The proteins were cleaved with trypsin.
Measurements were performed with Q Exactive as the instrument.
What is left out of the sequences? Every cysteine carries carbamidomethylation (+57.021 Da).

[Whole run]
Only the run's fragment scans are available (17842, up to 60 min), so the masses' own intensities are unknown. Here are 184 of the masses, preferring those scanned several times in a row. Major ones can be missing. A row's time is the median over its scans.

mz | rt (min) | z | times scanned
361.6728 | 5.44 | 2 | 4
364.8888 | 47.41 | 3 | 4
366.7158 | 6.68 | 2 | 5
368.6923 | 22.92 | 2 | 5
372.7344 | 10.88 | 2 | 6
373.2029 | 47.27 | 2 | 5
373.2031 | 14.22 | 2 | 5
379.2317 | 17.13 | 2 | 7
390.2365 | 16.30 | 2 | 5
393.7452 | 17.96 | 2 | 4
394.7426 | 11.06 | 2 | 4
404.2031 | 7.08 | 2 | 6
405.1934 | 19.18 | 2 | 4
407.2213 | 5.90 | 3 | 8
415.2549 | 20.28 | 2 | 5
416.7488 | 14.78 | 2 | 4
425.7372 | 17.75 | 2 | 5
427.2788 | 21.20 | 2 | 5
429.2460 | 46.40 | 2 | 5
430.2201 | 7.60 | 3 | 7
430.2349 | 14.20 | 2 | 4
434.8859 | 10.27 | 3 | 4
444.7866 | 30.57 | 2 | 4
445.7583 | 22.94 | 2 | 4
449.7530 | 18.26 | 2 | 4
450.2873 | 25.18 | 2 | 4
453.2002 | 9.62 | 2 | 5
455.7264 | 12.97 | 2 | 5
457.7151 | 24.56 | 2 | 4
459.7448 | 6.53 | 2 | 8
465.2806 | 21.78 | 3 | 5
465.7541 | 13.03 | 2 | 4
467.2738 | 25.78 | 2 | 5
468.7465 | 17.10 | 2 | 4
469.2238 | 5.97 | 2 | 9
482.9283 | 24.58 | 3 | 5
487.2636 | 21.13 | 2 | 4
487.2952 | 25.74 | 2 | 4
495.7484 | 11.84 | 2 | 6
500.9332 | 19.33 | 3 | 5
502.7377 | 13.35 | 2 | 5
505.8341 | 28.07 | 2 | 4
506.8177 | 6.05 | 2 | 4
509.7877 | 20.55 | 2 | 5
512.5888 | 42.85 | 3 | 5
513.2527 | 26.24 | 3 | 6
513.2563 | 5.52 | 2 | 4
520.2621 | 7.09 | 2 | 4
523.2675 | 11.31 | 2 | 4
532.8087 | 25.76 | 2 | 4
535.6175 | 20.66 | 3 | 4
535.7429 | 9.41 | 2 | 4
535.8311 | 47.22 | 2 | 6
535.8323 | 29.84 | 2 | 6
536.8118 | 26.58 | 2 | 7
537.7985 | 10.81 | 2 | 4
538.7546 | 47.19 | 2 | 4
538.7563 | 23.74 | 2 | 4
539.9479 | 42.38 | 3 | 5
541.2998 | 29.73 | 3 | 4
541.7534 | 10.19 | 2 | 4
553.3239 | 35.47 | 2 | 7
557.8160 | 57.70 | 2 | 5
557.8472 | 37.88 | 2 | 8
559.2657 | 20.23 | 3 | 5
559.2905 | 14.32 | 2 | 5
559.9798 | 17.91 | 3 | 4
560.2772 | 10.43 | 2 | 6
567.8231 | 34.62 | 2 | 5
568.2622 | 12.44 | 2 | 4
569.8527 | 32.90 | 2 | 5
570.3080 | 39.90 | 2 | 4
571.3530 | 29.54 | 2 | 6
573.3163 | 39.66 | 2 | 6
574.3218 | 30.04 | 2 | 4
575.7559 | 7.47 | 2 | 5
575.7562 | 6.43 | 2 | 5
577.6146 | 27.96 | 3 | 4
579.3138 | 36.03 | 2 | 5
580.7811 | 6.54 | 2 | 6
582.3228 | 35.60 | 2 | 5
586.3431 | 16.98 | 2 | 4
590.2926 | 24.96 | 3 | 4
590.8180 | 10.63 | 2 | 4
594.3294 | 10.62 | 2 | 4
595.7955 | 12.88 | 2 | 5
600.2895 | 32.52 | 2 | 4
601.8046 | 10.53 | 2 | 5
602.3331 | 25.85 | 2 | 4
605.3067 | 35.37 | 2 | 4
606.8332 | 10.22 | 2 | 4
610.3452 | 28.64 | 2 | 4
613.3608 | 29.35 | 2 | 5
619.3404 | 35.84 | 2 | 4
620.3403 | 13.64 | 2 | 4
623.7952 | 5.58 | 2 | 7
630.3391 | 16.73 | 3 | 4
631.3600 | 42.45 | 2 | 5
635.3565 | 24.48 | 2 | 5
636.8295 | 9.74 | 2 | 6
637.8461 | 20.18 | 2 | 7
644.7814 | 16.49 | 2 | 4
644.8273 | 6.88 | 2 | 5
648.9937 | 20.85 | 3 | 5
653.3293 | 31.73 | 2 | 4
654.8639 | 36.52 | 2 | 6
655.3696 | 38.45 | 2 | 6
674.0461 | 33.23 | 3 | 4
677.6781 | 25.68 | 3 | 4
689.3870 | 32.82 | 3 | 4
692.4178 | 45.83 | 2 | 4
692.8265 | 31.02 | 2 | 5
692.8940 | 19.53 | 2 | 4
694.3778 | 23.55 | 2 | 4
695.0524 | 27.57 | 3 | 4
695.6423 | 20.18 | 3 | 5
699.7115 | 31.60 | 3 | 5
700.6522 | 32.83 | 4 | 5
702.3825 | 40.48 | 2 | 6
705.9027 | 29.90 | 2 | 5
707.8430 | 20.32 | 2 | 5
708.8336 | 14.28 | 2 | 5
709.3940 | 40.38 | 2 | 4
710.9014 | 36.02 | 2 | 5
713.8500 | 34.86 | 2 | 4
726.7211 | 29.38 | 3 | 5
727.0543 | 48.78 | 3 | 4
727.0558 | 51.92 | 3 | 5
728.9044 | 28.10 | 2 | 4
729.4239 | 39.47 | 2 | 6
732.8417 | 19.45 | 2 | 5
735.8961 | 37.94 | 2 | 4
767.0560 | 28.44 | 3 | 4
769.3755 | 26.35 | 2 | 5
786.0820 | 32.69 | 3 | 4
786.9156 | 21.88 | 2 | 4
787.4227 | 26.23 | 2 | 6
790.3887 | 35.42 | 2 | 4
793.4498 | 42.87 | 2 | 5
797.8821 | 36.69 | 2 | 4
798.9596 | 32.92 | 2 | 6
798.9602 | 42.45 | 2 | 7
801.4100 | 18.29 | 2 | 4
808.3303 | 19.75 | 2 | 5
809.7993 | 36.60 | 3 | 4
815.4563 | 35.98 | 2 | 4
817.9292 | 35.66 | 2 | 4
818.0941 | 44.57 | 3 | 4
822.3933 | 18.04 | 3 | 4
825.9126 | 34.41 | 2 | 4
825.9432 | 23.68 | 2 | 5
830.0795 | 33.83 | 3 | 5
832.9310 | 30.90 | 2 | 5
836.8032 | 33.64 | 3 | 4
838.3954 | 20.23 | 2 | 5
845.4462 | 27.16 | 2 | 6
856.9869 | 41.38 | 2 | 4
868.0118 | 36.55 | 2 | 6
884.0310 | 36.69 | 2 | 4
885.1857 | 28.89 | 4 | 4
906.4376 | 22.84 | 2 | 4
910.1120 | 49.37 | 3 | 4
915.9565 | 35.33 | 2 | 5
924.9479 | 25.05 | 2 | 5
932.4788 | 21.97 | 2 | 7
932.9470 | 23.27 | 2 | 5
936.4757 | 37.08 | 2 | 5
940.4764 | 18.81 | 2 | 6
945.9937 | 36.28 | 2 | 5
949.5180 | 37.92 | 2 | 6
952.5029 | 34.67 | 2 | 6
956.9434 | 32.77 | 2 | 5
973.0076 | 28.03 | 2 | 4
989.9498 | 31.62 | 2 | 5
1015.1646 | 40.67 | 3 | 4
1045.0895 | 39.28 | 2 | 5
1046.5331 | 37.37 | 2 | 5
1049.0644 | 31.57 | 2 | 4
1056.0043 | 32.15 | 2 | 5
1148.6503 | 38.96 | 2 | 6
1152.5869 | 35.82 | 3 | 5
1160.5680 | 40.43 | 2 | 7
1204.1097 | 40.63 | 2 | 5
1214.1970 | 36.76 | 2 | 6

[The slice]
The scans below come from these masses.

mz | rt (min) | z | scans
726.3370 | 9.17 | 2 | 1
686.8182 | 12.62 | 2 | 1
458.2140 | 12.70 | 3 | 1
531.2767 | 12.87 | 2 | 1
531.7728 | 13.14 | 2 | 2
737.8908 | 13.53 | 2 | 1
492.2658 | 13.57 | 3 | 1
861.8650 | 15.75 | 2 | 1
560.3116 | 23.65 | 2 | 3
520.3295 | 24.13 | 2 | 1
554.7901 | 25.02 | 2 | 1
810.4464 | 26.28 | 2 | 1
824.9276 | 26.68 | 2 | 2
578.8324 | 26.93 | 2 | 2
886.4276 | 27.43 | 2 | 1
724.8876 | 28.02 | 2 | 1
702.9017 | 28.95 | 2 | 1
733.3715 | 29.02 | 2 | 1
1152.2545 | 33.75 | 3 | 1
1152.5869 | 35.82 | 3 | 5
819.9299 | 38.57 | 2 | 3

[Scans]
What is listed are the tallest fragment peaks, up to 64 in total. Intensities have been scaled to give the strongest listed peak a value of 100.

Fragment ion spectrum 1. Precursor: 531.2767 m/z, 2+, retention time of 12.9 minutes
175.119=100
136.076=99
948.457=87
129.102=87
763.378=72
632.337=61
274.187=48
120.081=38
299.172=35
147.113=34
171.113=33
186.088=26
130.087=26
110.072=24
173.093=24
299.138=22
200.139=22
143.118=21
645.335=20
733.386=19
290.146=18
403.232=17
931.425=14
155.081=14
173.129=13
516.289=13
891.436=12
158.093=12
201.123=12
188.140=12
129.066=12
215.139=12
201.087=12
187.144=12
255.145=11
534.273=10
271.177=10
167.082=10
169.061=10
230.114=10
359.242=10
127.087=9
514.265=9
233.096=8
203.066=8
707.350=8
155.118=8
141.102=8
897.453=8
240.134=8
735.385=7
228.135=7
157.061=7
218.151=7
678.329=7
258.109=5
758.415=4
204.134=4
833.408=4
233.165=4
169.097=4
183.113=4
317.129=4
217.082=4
Ions assigned:
y1 +R	175.12
y2 +D	290.15
y3 +I	403.23
y5 +TQ	632.34
y6 +M	763.38
y7 +Q	891.44
y8 +G	948.46
b2 +IG	171.11
b3 +Q	299.17
y1-17	158.09
y4-17	514.27
y8-17	931.43
a2	143.12
a3	271.18
internal-GQM	317.13
Likeliest peptide: IGQMTQIDR (prob. 95%)

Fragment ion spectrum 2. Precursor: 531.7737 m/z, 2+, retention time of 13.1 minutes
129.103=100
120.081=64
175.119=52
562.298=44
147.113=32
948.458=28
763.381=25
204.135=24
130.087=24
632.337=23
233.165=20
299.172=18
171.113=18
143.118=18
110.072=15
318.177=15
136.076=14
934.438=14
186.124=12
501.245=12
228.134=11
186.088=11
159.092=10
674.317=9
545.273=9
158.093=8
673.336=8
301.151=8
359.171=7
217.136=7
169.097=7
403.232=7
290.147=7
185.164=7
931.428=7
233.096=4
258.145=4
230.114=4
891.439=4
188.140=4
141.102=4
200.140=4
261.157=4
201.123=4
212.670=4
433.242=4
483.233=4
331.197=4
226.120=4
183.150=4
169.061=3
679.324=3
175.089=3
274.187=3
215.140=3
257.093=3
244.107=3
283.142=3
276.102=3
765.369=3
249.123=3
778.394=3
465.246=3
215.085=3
Ions assigned:
y1 +R	175.12
y2 +D	290.15
y3 +I	403.23
y5 +TQ	632.34
y6 +M	763.38
y7 +Q	891.44
y8 +G	948.46
b2 +IG	171.11
b3 +Q	299.17
y1-17	158.09
y8-17	931.43
a2	143.12
Likeliest peptide: IGQMTQIDR picked at isotope +1 (prob. 99%)

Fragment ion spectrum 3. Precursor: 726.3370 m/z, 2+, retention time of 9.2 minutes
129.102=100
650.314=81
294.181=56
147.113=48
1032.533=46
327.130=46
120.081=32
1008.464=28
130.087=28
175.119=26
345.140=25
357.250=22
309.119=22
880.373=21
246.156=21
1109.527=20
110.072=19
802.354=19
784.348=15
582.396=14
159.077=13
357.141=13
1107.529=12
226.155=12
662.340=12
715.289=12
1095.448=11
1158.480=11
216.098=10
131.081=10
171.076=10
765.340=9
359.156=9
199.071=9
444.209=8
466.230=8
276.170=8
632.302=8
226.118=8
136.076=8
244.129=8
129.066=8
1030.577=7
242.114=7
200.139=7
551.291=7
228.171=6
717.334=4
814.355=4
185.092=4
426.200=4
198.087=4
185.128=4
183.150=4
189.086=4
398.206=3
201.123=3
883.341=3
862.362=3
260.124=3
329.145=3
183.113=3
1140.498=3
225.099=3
Ions assigned:
y1 +K	147.11
y2 +F	294.18
y4 +GD	466.23
y6 +PS	650.31
y7 +N[Deamidated]	765.34
y8 +D	880.37
y9 +K	1008.46
y10 +V	1107.53
b3 +ESQ	345.14
b4 +V	444.21
b7 +KDN[Deamidated]	802.35
y1-18	129.10
y1-17	130.09
y2-18	276.17
y6-18	632.30
y8-18	862.36
b2-18	199.07
b3-18	327.13
b4-18	426.20
b7-18	784.35
a2	189.09
precursor-18^2+	717.33
internal-PS	185.09
internal-SQ-18	198.09
internal-SQ	216.10
internal-VK	228.17
internal-PSG	242.11
internal-KD	244.13
internal-N[Deamidated]PSG	357.14
internal-KDN[Deamidated]	359.16
imm F	120.08
Likeliest peptide: ESQVKDN[Deamidated]PSGDFK (prob. 99%)

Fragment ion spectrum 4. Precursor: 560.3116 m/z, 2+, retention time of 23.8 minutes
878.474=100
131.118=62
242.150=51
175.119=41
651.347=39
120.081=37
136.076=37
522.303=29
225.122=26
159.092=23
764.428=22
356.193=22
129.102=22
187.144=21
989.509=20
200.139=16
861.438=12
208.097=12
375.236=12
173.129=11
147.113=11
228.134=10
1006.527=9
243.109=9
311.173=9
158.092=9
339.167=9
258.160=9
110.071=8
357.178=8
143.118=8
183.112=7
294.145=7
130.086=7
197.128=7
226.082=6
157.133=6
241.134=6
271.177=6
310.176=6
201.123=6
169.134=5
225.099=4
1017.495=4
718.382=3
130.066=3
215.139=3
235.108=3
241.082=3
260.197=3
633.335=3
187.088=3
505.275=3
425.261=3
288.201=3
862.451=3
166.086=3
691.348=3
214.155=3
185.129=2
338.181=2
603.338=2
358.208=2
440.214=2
Ions assigned:
y1 +R	175.12
y2 +L	288.20
y3 +S	375.24
y4 +F	522.30
y5 +E	651.35
y6 +L	764.43
y7 +N	878.47
y8 +Q	1006.53
b2 +IQ	242.15
b3 +N	356.19
y1-17	158.09
y2-17	271.18
y3-17	358.21
y4-17	505.28
y5-18	633.34
y7-17	861.44
y8-17	989.51
b2-17	225.12
b3-18	338.18
b3-17	339.17
a2	214.16
internal-SL-28	173.13
internal-SL-18	183.11
internal-NL-28	200.14
internal-SL	201.12
internal-NL	228.13
internal-FS	235.11
internal-QN	243.11
internal-NLE	357.18
imm F	120.08
Likeliest peptide: IQNLEFSLR (prob. 99%)

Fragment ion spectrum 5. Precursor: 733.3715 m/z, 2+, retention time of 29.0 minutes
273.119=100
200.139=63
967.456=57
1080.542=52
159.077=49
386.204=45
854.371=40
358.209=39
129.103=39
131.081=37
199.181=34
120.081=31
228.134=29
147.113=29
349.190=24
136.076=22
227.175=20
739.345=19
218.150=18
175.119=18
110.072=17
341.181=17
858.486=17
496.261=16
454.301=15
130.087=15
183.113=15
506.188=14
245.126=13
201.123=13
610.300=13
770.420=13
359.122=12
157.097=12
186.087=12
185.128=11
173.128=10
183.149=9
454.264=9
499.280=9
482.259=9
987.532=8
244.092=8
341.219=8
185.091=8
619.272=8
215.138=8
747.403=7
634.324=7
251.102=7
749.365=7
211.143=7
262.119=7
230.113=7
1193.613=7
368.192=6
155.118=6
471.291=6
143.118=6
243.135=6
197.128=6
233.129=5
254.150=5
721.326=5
Ions assigned:
y1 +K	147.11
y2 +A	218.15
y3 +M	349.19
y4 +F	496.26
y5 +N	610.30
y6 +E	739.35
y7 +D	854.37
y8 +L	967.46
y9 +L	1080.54
b2 +SA	159.08
b3 +N	273.12
b4 +I	386.20
y1-18	129.10
y1-17	130.09
y2-18	200.14
y2-17	201.12
b4-18	368.19
b5-17	482.26
a2	131.08
a3	245.13
a4	358.21
internal-AN	186.09
internal-IL-28	199.18
internal-IL	227.18
internal-NI	228.13
internal-EN	244.09
internal-NF	262.12
internal-NIL	341.22
internal-DEN	359.12
internal-NILL	454.30
internal-DENF	506.19
imm F	120.08
Likeliest peptide: SANILLDENFMAK (prob. 99%)

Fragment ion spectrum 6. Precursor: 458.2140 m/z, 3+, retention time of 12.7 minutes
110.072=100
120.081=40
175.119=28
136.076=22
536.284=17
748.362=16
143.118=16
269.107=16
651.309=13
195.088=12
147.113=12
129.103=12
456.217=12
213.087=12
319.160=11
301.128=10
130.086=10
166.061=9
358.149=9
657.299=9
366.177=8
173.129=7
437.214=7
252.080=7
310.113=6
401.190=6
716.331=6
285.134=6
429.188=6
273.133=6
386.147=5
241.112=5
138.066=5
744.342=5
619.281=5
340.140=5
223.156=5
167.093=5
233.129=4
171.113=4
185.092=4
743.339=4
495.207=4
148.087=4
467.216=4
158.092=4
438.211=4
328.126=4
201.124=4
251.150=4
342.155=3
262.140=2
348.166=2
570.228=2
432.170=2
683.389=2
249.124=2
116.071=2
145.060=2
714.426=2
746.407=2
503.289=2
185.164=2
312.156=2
Ions assigned:
y1 +K	147.11
y2 +D	262.14
y3 +G	319.16
y4 +H	456.22
y5 +Y	619.28
y6 +P	716.33
b2 +SG	145.06
b4 +FH	429.19
b6 +ID	657.30
y1-18	129.10
y1-17	130.09
y4-18	438.21
a4	401.19
internal-HG-28	167.09
internal-DP-28	185.09
internal-HG	195.09
internal-DP	213.09
internal-HI-28	223.16
internal-HI	251.15
internal-YH-28	273.13
internal-FH	285.13
internal-YH	301.13
internal-HGD	310.11
internal-GFH	342.16
internal-YHG	358.15
internal-HID	366.18
internal-PYHGD	570.23
imm H	110.07
imm F	120.08
imm Y	136.08
Likeliest peptide: SGFHIDPYHGDK (prob. 99%)

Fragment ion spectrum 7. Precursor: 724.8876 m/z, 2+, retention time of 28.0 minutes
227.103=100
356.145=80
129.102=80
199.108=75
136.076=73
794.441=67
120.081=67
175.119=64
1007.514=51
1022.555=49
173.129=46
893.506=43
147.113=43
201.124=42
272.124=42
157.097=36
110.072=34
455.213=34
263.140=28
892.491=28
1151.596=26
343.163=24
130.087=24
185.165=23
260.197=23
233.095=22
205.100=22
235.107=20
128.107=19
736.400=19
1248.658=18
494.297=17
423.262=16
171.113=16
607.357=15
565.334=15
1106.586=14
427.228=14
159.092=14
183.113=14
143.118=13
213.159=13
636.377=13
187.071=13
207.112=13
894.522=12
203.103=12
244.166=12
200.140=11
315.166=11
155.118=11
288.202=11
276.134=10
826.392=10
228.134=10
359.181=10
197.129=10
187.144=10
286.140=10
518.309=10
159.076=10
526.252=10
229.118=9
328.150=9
Ions assigned:
y1 +K	147.11
y2 +L	260.20
y3 +Y	423.26
y4 +A	494.30
y5 +A	565.33
y6 +A	636.38
y8 +AS	794.44
y9 +V	893.51
y10 +E	1022.56
y11 +E	1151.60
y12 +P	1248.66
b2 +VT	201.12
y1-18	129.10
y1-17	130.09
b2-18	183.11
a2	173.13
internal-TPE	328.15
internal-PEE	356.15
internal-PEEV	455.21
internal-PEEVA	526.25
imm Y	136.08
Likeliest peptide: VTPEEVASAAAYLK (prob. 99%)

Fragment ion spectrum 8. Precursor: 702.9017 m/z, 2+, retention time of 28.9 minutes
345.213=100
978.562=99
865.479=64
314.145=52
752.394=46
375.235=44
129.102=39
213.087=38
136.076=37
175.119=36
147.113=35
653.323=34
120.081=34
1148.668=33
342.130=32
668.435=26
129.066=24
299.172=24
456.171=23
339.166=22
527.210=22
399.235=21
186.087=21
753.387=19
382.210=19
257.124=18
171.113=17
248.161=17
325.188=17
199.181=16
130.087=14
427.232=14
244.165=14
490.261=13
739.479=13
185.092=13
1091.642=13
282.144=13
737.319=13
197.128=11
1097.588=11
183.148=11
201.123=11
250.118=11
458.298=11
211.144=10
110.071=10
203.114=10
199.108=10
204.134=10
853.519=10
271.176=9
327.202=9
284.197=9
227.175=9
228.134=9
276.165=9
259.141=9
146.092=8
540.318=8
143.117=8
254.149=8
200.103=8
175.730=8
Ions assigned:
y1 +R	175.12
y2 +T	276.17
y3 +V	375.24
y4 +D	490.26
y5 +Y	653.32
y6 +V	752.39
y7 +L	865.48
y8 +I	978.56
y9 +I	1091.64
y10 +G	1148.67
b2 +GA	129.07
b3 +Q	257.12
b4 +G	314.15
b5 +I	427.23
b6 +I	540.32
y2-17	259.14
a5	399.24
internal-GI-28	143.12
internal-GI	171.11
internal-QG	186.09
internal-II-28	199.18
internal-AQ	200.10
internal-VT	201.12
internal-II	227.18
internal-GII	284.20
internal-QGI	299.17
imm Y	136.08
Likeliest peptide: GAQGIILVYDVTR (prob. 90%)

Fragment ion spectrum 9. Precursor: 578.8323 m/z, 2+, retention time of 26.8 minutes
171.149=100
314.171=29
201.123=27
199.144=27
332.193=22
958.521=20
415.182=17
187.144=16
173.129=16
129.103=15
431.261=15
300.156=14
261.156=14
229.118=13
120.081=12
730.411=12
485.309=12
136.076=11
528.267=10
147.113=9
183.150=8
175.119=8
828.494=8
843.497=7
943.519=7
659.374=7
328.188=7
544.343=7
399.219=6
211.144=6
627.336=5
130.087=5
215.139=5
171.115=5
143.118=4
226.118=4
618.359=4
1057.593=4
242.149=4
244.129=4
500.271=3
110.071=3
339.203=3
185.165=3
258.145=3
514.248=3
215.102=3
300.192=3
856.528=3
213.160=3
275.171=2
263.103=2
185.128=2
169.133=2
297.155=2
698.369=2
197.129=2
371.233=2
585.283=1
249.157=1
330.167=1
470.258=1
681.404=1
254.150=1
Ions assigned:
y1 +K	147.11
y2 +N	261.16
y3 +A	332.19
y4 +V	431.26
y5 +I	544.34
y6 +D	659.37
y7 +A	730.41
y8 +L	843.50
y9 +D	958.52
y10 +V	1057.59
b2 +VV	199.14
b3 +D	314.17
y1-18	129.10
y1-17	130.09
y2-17	244.13
a2	171.15
internal-LA	185.13
internal-IV-28	185.17
internal-DL-28	201.12
internal-IV	213.16
internal-VD	215.10
internal-DL	229.12
internal-DLA	300.16
internal-VDL	328.19
internal-DLAD	415.18
Likeliest peptide: VVDLADIVANK (prob. 50%); alternatively VVDLADLVANK (prob. 50%)

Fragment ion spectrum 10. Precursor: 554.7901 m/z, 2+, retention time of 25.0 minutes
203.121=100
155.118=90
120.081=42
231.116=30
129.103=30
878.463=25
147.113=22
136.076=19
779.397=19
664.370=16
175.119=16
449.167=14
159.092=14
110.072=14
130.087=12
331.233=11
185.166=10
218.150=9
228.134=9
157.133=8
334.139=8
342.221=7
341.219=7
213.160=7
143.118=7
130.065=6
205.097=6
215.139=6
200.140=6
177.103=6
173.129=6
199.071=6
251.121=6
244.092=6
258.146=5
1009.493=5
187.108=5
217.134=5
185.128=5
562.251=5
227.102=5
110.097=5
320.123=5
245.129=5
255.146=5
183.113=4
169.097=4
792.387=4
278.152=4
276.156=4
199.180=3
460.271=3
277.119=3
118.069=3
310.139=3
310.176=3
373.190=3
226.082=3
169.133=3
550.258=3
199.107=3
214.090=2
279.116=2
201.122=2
Ions assigned:
y1 +K	147.11
y2 +A	218.15
y3 +I	331.23
y4 +E	460.27
y6 +GF	664.37
y7 +D	779.40
y8 +V	878.46
y9 +M	1009.49
b2 +VM	231.12
y1-18	129.10
y1-17	130.09
y2-18	200.14
y2-17	201.12
a2	203.12
internal-IA-28	157.13
internal-GF-28	177.10
internal-IA	185.13
internal-GF	205.10
internal-FE	277.12
internal-DGF	320.12
internal-GFE	334.14
internal-DGFE	449.17
imm F	120.08
Likeliest peptide: VMVDGFEIAK (prob. 99%)

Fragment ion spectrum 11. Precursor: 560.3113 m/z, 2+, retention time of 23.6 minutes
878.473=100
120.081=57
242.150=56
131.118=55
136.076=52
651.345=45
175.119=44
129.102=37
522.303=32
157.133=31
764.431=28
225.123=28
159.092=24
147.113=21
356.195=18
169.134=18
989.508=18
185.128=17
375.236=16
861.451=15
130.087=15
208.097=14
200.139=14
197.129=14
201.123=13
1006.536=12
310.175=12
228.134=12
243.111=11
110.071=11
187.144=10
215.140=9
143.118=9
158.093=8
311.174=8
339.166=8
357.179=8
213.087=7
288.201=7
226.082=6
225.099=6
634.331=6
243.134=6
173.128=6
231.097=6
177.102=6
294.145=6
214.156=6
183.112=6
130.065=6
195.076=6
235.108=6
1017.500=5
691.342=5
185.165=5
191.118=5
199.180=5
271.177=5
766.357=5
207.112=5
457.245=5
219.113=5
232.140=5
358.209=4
Same precursor as scan 4 and at about the same time. Shared peaks include scan 4's y1, y2, y3, y4, y5, y6, y7 and y8.
Ions assigned:
y1 +R	175.12
y2 +L	288.20
y3 +S	375.24
y4 +F	522.30
y5 +E	651.35
y6 +L	764.43
y7 +N	878.47
y8 +Q	1006.54
b2 +IQ	242.15
b3 +N	356.20
y1-17	158.09
y2-17	271.18
y3-17	358.21
y7-17	861.45
y8-17	989.51
b2-17	225.12
b3-17	339.17
a2	214.16
internal-SL-28	173.13
internal-SL-18	183.11
internal-NL-28	200.14
internal-SL	201.12
internal-FS-28	207.11
internal-LE-28	215.14
internal-NL	228.13
internal-FS	235.11
internal-QN	243.11
internal-LE	243.13
internal-NLE	357.18
imm F	120.08
Likeliest peptide: IQNLEFSLR (prob. 99%)

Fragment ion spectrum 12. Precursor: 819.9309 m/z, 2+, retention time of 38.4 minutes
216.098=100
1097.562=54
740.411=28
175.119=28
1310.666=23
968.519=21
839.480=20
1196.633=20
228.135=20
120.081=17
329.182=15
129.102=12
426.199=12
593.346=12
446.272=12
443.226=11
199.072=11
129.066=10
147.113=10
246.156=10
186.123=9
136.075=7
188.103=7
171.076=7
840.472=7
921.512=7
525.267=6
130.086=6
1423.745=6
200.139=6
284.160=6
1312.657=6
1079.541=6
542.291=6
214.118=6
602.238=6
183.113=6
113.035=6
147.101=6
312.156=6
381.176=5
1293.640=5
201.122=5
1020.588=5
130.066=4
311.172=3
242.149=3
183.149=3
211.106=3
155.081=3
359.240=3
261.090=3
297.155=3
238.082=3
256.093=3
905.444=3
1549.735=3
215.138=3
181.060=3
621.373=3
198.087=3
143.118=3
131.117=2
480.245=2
Ions assigned:
y1 +R	175.12
y2 +A	246.16
y3 +I	359.24
y4 +S	446.27
y5 +F	593.35
y6 +F	740.41
y7 +V	839.48
y8 +E	968.52
y9 +E	1097.56
y10 +V	1196.63
y11 +N	1310.67
y12 +L	1423.75
b2 +TN	216.10
b3 +L	329.18
b4 +N	443.23
b5 +V	542.29
y11-17	1293.64
b2-18	198.09
b2-17	199.07
b3-18	311.17
b3-17	312.16
b4-17	426.20
b5-17	525.27
a2	188.10
internal-SI-18	183.11
internal-NV-28	186.12
internal-NL-28	200.14
internal-SI	201.12
internal-NV	214.12
internal-NL	228.14
imm F	120.08
Likeliest peptide: TNLNVEEVFFSIAR (prob. 99%)

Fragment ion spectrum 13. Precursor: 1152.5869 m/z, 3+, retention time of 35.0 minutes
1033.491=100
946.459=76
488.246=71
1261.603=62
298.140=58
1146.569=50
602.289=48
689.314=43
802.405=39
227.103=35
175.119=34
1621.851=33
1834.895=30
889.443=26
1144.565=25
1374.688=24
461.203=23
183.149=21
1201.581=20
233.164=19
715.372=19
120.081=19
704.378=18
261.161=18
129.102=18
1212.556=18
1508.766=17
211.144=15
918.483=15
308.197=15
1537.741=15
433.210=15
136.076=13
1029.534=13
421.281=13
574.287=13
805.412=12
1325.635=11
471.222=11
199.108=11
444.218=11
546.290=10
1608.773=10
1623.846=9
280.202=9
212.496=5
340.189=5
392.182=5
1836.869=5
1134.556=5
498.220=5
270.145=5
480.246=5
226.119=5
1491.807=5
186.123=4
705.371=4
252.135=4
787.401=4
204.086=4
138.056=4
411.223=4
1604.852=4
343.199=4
Ions assigned:
y1 +R	175.12
y4 +PSE	488.25
y5 +N	602.29
y6 +I	715.37
y7 +S	802.41
y8 +S	889.44
y9 +G	946.46
y10 +S	1033.49
y11 +I	1146.57
y12 +D	1261.60
y13 +L	1374.69
y14 +Y	1537.74
y15 +A	1608.77
y17 +PE	1834.90
b2 +IF	261.16
b7	704.38
b10 +PID	1029.53
b11 +N[Deamidated]	1144.57
b12 +G	1201.58
b15 +PPI	1508.77
b16 +L	1621.85
y4-17	471.22
b16-17	1604.85
a2	233.16
internal-PI-28	183.15
internal-GK	186.12
internal-PE-28	199.11
internal-PI	211.14
internal-PE	227.10
internal-GPP	252.14
internal-PEA	298.14
internal-PPI	308.20
internal-LPE	340.19
internal-YLD	392.18
internal-LPEA	411.22
internal-PPIL	421.28
internal-PEAY	461.20
internal-PIDN[Deamidated]G	498.22
internal-PEAYL	574.29
internal-PEAYLD	689.31
imm F	120.08
imm Y	136.08
Likeliest peptide: IFNGSGKPIDN[Deamidated]GPPILPEAYLDISGSSINPSER (prob. 95%)

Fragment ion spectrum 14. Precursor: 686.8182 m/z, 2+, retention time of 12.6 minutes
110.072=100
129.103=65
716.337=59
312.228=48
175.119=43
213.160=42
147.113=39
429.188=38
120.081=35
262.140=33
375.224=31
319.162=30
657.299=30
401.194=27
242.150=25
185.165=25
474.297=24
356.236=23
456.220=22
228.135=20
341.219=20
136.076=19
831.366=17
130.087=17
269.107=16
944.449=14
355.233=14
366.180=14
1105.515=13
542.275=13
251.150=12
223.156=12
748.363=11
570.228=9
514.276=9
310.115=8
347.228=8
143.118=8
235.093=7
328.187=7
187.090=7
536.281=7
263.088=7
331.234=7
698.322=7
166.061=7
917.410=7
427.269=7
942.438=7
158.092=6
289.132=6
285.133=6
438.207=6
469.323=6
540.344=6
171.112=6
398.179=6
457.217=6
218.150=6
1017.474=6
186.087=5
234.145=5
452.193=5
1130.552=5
Same neutral mass as scan 6, in a different charge state and at about the same time. Recurring here: scan 6's b4, b6, y1, y2, y3, y4 and y6.
Ions assigned:
y1 +K	147.11
y2 +D	262.14
y3 +G	319.16
y4 +H	456.22
y6 +PY	716.34
y7 +D	831.37
y8 +I	944.45
b4	429.19
b5 +I	542.28
b6 +D	657.30
b8 +PY	917.41
y1-18	129.10
y1-17	130.09
y4-18	438.21
y6-18	698.32
a4	401.19
a5	514.28
internal-HI-28	223.16
internal-HI	251.15
internal-FH	285.13
internal-HGD	310.12
internal-HID	366.18
internal-PYHGD	570.23
imm H	110.07
imm F	120.08
imm Y	136.08
Likeliest peptide: SGFHIDPYHGDK (prob. 99%)
Apparently also in the isolation window: MHYGHPDVFDR/2 at m/z 687.31, with y1 175.12, b2 269.11, y4 536.28, y6 748.36, y8 942.44, y9 1105.52

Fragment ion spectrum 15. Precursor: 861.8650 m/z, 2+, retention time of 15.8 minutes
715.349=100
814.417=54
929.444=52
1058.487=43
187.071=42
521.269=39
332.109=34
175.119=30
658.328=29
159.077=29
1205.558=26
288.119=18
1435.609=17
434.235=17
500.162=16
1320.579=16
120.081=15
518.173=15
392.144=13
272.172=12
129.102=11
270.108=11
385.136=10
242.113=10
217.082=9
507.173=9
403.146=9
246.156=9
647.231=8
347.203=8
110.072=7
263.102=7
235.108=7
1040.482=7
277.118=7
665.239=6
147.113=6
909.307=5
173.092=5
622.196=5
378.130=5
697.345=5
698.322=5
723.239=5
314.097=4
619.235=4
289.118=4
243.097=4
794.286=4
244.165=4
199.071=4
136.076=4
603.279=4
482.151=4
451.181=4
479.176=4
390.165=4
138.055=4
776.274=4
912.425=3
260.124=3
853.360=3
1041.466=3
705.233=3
Ions assigned:
y1 +R	175.12
y2 +A	246.16
y3 +T	347.20
y4 +S	434.24
y5 +S	521.27
y6 +H	658.33
y7 +G	715.35
y8 +V	814.42
y9 +D	929.44
y10 +E	1058.49
y11 +F	1205.56
y11^2+	603.28
y12 +D	1320.58
y13 +D	1435.61
b2 +DA	187.07
b3 +T	288.12
b4 +D	403.15
b5 +D	518.17
b6 +F	665.24
b7 +E	794.29
b8 +D	909.31
y7-17	698.32
y9-17	912.43
y10-18	1040.48
y10-17	1041.47
b3-18	270.11
b4-18	385.14
b5-18	500.16
b6-18	647.23
b7-18	776.27
a2	159.08
a3	260.12
internal-AT	173.09
internal-TD-18	199.07
internal-TD	217.08
internal-DF-28	235.11
internal-DF	263.10
internal-FE	277.12
internal-TDD-18	314.10
internal-TDD	332.11
internal-DDF	378.13
internal-DFE	392.14
internal-TDDF	479.18
internal-DDFE	507.17
imm H	110.07
imm F	120.08
Likeliest peptide: DATDDFEDVGHSSTAR (prob. 99%)

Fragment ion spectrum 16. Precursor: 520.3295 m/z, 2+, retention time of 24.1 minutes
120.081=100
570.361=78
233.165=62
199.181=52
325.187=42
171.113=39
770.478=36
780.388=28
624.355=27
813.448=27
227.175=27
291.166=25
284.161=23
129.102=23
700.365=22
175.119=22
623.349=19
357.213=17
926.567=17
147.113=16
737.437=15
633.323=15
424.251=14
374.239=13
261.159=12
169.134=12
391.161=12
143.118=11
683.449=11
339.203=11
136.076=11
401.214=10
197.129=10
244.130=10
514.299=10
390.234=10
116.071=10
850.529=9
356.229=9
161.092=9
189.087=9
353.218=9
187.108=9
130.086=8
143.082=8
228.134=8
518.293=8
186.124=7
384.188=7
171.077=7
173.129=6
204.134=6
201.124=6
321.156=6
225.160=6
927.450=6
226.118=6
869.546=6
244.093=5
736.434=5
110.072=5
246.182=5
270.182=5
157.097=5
Ions assigned:
y1 +K	147.11
y2 +V	246.18
y3 +Q	374.24
y5 +PV	570.36
y6 +L	683.45
y7 +S	770.48
y8 +V	869.55
y9 +G	926.57
b2 +LG	171.11
b3 +V	270.18
b4 +S	357.21
y1-18	129.10
y1-17	130.09
y3-18	356.23
b4-18	339.20
a2	143.12
internal-GVS-18	226.12
internal-GVS	244.13
internal-PVQ	325.19
Likeliest peptide: LGVSLPVQVK (prob. 99%)

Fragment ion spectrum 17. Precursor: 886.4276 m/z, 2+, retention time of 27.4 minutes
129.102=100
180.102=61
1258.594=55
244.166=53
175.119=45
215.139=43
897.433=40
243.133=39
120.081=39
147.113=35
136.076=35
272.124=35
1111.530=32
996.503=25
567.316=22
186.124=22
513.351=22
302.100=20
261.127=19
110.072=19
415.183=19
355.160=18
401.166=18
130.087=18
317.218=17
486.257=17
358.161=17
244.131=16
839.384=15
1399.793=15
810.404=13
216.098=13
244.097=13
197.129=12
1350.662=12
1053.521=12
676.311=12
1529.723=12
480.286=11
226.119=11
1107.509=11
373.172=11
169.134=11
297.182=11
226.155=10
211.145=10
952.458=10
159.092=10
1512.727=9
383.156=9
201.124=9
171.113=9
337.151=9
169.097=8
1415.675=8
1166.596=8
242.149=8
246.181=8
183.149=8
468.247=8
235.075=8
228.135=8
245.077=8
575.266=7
Ions assigned:
y1 +K	147.11
y3 +GI	317.22
y4 +Y	480.29
y5 +S	567.32
y7 +NE	810.40
y8 +S	897.43
y9 +V	996.50
y10 +D	1111.53
y11 +F	1258.59
y14 +DGV	1529.72
b2 +IQ[Deamidated]	243.13
b3 +D	358.16
b4 +G	415.18
y1-18	129.10
y1-17	130.09
a2	215.14
internal-DGV	272.12
internal-Q[Deamidated]DG	302.10
internal-Q[Deamidated]DGV	401.17
imm F	120.08
imm Y	136.08
Likeliest peptide: IQ[Deamidated]DGVFDVSNESYGIK (prob. 98%)

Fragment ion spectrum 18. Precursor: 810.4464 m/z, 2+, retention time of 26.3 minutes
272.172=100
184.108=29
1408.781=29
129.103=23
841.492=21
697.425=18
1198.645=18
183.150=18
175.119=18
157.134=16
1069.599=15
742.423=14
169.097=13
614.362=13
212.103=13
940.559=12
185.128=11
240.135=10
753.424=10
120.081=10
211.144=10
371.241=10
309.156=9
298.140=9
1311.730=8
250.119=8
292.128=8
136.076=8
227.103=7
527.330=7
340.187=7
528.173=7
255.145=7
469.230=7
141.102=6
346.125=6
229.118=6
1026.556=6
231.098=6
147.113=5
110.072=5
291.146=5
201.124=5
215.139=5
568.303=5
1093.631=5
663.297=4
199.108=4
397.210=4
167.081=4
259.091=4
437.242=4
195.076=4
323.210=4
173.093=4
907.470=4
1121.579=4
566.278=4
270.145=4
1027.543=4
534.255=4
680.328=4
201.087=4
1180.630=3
Ions assigned:
y1 +R	175.12
y2 +P	272.17
y3 +V	371.24
y5 +GV	527.33
y6 +S	614.36
y7 +Q	742.42
y8 +V	841.49
y9 +V	940.56
y10 +E	1069.60
y11 +E	1198.65
y12 +I	1311.73
y13 +P	1408.78
y14^2+ +P	753.42
b2 +NP	212.10
b3 +P	309.16
b6 +IEE	680.33
y2-17	255.15
y11-18	1180.63
b2-17	195.08
b3-18	291.15
b3-17	292.13
b5-17	534.26
b6-17	663.30
a2	184.11
internal-PI-28	183.15
internal-EV-28	201.12
internal-PI	211.14
internal-EV	229.12
internal-EE-28	231.10
internal-EE	259.09
internal-PIE	340.19
internal-PPIE	437.24
internal-PIEE	469.23
internal-PIEEV	568.30
Likeliest peptide: NPPIEEVVQSGVVPR (prob. 90%)

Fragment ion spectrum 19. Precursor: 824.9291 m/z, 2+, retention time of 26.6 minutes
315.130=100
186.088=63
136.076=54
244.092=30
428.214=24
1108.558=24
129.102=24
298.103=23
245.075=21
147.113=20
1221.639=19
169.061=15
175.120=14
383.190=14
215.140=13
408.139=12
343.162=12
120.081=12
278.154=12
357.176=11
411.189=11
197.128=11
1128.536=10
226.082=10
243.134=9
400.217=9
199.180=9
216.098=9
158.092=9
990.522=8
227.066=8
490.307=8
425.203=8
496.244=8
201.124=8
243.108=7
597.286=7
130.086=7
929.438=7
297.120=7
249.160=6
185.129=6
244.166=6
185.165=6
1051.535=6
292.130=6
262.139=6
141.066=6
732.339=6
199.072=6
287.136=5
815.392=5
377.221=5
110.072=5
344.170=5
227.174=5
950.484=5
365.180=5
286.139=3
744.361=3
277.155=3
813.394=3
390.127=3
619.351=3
Ions assigned:
y1 +K	147.11
y2 +M	278.15
y3 +V	377.22
y4 +L	490.31
y5 +E	619.35
y8 +TTE	950.48
y9 +T	1051.54
y10 +G	1108.56
y11 +I	1221.64
b2 +AN	186.09
b3 +E	315.13
b4 +I	428.21
y1-18	129.10
y1-17	130.09
b2-17	169.06
b3-18	297.12
b3-17	298.10
b4-17	411.19
a2	158.09
a3	287.14
a4	400.22
internal-II-28	199.18
internal-EI-28	215.14
internal-NE-28	216.10
internal-NE-18	226.08
internal-II	227.17
internal-EI	243.13
internal-NE	244.09
internal-NEI	357.18
Likeliest peptide: ANEIIGTTTEELVMK (prob. 99%)

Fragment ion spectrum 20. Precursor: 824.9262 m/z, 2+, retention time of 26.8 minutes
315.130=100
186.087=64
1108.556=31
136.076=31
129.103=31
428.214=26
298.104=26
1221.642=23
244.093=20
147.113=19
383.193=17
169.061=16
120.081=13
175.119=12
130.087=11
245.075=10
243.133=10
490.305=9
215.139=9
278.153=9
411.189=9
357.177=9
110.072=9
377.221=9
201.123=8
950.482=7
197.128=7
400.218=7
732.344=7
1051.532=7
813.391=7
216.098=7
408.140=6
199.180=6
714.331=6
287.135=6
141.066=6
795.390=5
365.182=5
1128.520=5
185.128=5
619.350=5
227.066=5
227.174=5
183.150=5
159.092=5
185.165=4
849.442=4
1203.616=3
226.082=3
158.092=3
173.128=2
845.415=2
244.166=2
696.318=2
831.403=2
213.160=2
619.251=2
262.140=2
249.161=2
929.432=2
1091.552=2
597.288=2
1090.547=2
The same precursor as scan 19 and at about the same time. The peaks in common include that scan's y2, y3, y4, y5, y8, y9, y10 and y11.
Ions assigned:
y1 +K	147.11
y2 +M	278.15
y3 +V	377.22
y4 +L	490.31
y5 +E	619.35
y7 +TE	849.44
y8 +T	950.48
y9 +T	1051.53
y10 +G	1108.56
y11 +I	1221.64
b2 +AN	186.09
b3 +E	315.13
b4 +I	428.21
y1-18	129.10
y1-17	130.09
y10-18	1090.55
y11-18	1203.62
b2-17	169.06
b3-17	298.10
b4-17	411.19
a2	158.09
a3	287.14
a4	400.22
internal-LV-28	185.17
internal-II-28	199.18
internal-LV	213.16
internal-EI-28	215.14
internal-NE-28	216.10
internal-NE-18	226.08
internal-II	227.17
internal-EI	243.13
internal-NE	244.09
internal-NEI	357.18
y10-18 isotope	1091.55
Likeliest peptide: ANEIIGTTTEELVMK (prob. 99%)

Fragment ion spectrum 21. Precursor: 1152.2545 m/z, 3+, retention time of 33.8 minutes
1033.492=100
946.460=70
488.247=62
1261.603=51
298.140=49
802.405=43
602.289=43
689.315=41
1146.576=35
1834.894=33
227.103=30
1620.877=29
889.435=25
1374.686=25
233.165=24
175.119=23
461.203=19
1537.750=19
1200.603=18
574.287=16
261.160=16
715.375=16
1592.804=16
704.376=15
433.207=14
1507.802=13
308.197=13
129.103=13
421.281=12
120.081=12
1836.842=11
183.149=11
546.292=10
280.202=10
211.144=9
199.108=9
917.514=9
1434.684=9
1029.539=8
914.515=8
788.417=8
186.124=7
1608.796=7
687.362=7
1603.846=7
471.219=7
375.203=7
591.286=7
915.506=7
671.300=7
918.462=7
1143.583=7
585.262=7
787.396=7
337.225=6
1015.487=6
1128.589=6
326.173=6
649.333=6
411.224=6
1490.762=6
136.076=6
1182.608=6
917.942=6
Relative to scan 13, this peptide measures about 1.00 Da lighter. Shared peaks include scan 13's y9, y10, y11, y12, y13, y14, y15 and y17. Moved by the same mass: scan 13's b11 to 1143.58, b12 to 1200.60, b16 to 1620.88.
Ions assigned:
y1 +R	175.12
y4 +PSE	488.25
y5 +N	602.29
y6 +I	715.38
y7 +S	802.41
y8 +S	889.44
y9 +G	946.46
y10 +S	1033.49
y11 +I	1146.58
y12 +D	1261.60
y13 +L	1374.69
y14 +Y	1537.75
y15 +A	1608.80
y17 +PE	1834.89
y17^2+	917.94
b2 +IF	261.16
b3 +N	375.20
b7	704.38
b9 +PI	914.52
b10 +D	1029.54
b11 +N	1143.58
b12 +G	1200.60
b13^2+ +P	649.33
b15 +PI	1507.80
b16 +L	1620.88
y4-17	471.22
y5-17	585.26
y10-18	1015.49
b15-17	1490.76
b16-17	1603.85
a2	233.17
internal-PI-28	183.15
internal-GK	186.12
internal-PE-28	199.11
internal-PI	211.14
internal-PE	227.10
internal-PEA	298.14
internal-PPI	308.20
internal-PID	326.17
internal-LPEA	411.22
internal-PPIL	421.28
internal-PEAY	461.20
internal-PEAYL	574.29
internal-PEAYLD	689.32
imm F	120.08
imm Y	136.08
Likeliest peptide: IFNGSGKPIDNGPPILPEAYLDISGSSINPSER (prob. 99%)

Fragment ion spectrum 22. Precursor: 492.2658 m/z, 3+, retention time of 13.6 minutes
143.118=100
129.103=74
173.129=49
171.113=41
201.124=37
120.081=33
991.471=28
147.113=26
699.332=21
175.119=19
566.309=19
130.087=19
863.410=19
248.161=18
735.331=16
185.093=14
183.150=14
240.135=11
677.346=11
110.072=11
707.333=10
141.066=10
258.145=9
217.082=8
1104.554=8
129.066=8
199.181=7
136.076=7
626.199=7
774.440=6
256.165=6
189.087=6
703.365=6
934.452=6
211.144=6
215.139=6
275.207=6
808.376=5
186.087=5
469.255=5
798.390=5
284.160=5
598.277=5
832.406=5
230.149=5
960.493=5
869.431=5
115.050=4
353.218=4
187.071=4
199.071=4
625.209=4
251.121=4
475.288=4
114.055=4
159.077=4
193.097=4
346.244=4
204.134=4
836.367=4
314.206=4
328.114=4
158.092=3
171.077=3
Ions assigned:
y1 +K	147.11
y2 +K	275.21
y3 +A	346.24
y4 +E	475.29
y6 +SD	677.35
y8 +GE	863.41
y9 +A	934.45
y10 +G	991.47
y11 +L	1104.55
b2 +AV	171.11
b3 +S	258.15
y1-18	129.10
y1-17	130.09
b3-18	240.14
b4-18	353.22
a2	143.12
a3	230.15
internal-GAG	186.09
internal-SLL	314.21
Likeliest peptide: AVSLLGAGESDEAKK (prob. 90%)

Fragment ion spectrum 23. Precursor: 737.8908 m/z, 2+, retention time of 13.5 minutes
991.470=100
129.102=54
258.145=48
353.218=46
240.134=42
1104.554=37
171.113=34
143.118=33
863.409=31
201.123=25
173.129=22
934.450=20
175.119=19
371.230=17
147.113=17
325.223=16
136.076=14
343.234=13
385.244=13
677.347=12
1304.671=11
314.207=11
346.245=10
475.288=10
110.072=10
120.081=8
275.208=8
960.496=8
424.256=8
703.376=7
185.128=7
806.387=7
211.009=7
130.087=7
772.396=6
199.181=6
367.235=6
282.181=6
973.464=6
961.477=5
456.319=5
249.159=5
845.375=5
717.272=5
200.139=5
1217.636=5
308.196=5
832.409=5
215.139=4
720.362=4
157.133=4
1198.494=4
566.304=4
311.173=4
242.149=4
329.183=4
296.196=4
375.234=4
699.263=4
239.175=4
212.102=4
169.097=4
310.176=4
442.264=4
The same neutral mass as scan 22, at another charge and at about the same time. Shared peaks include that scan's y2, y3, y4, y6, y8, y9, y10 and y11.
Ions assigned:
y1 +K	147.11
y2 +K	275.21
y3 +A	346.25
y4 +E	475.29
y6 +SD	677.35
y7 +E	806.39
y8 +G	863.41
y9 +A	934.45
y10 +G	991.47
y11 +L	1104.55
y12 +L	1217.64
y13 +S	1304.67
b2 +AV	171.11
b3 +S	258.15
b4 +L	371.23
y1-18	129.10
y1-17	130.09
y10-18	973.46
b3-18	240.13
b4-18	353.22
a2	143.12
a4	343.23
internal-SL-28	173.13
internal-AK	200.14
internal-SL	201.12
internal-LGA	242.15
internal-SLL-18	296.20
internal-EAK-18	311.17
internal-SLL	314.21
internal-EAK	329.18
Likeliest peptide: AVSLLGAGESDEAKK (prob. 99%)

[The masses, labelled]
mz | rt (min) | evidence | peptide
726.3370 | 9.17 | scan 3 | ESQVKDN[Deamidated]PSGDFK
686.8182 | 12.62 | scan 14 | SGFHIDPYHGDK
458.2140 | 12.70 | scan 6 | SGFHIDPYHGDK
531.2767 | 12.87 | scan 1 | IGQMTQIDR
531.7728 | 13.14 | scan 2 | IGQMTQIDR picked at isotope +1
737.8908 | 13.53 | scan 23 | AVSLLGAGESDEAKK
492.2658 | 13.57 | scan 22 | AVSLLGAGESDEAKK
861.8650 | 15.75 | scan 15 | DATDDFEDVGHSSTAR
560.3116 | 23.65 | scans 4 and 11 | IQNLEFSLR
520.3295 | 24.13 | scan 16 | LGVSLPVQVK
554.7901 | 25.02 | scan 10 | VMVDGFEIAK
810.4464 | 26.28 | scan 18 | NPPIEEVVQSGVVPR
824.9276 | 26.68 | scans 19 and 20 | ANEIIGTTTEELVMK
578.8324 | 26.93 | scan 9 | VVDLADIVANK (I or L uncertain)
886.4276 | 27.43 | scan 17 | IQ[Deamidated]DGVFDVSNESYGIK
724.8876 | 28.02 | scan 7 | VTPEEVASAAAYLK
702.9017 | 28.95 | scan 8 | GAQGIILVYDVTR
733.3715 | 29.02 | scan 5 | SANILLDENFMAK
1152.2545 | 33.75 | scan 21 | IFNGSGKPIDNGPPILPEAYLDISGSSINPSER
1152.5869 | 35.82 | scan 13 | IFNGSGKPIDN[Deamidated]GPPILPEAYLDISGSSINPSER
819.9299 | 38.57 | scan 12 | TNLNVEEVFFSIAR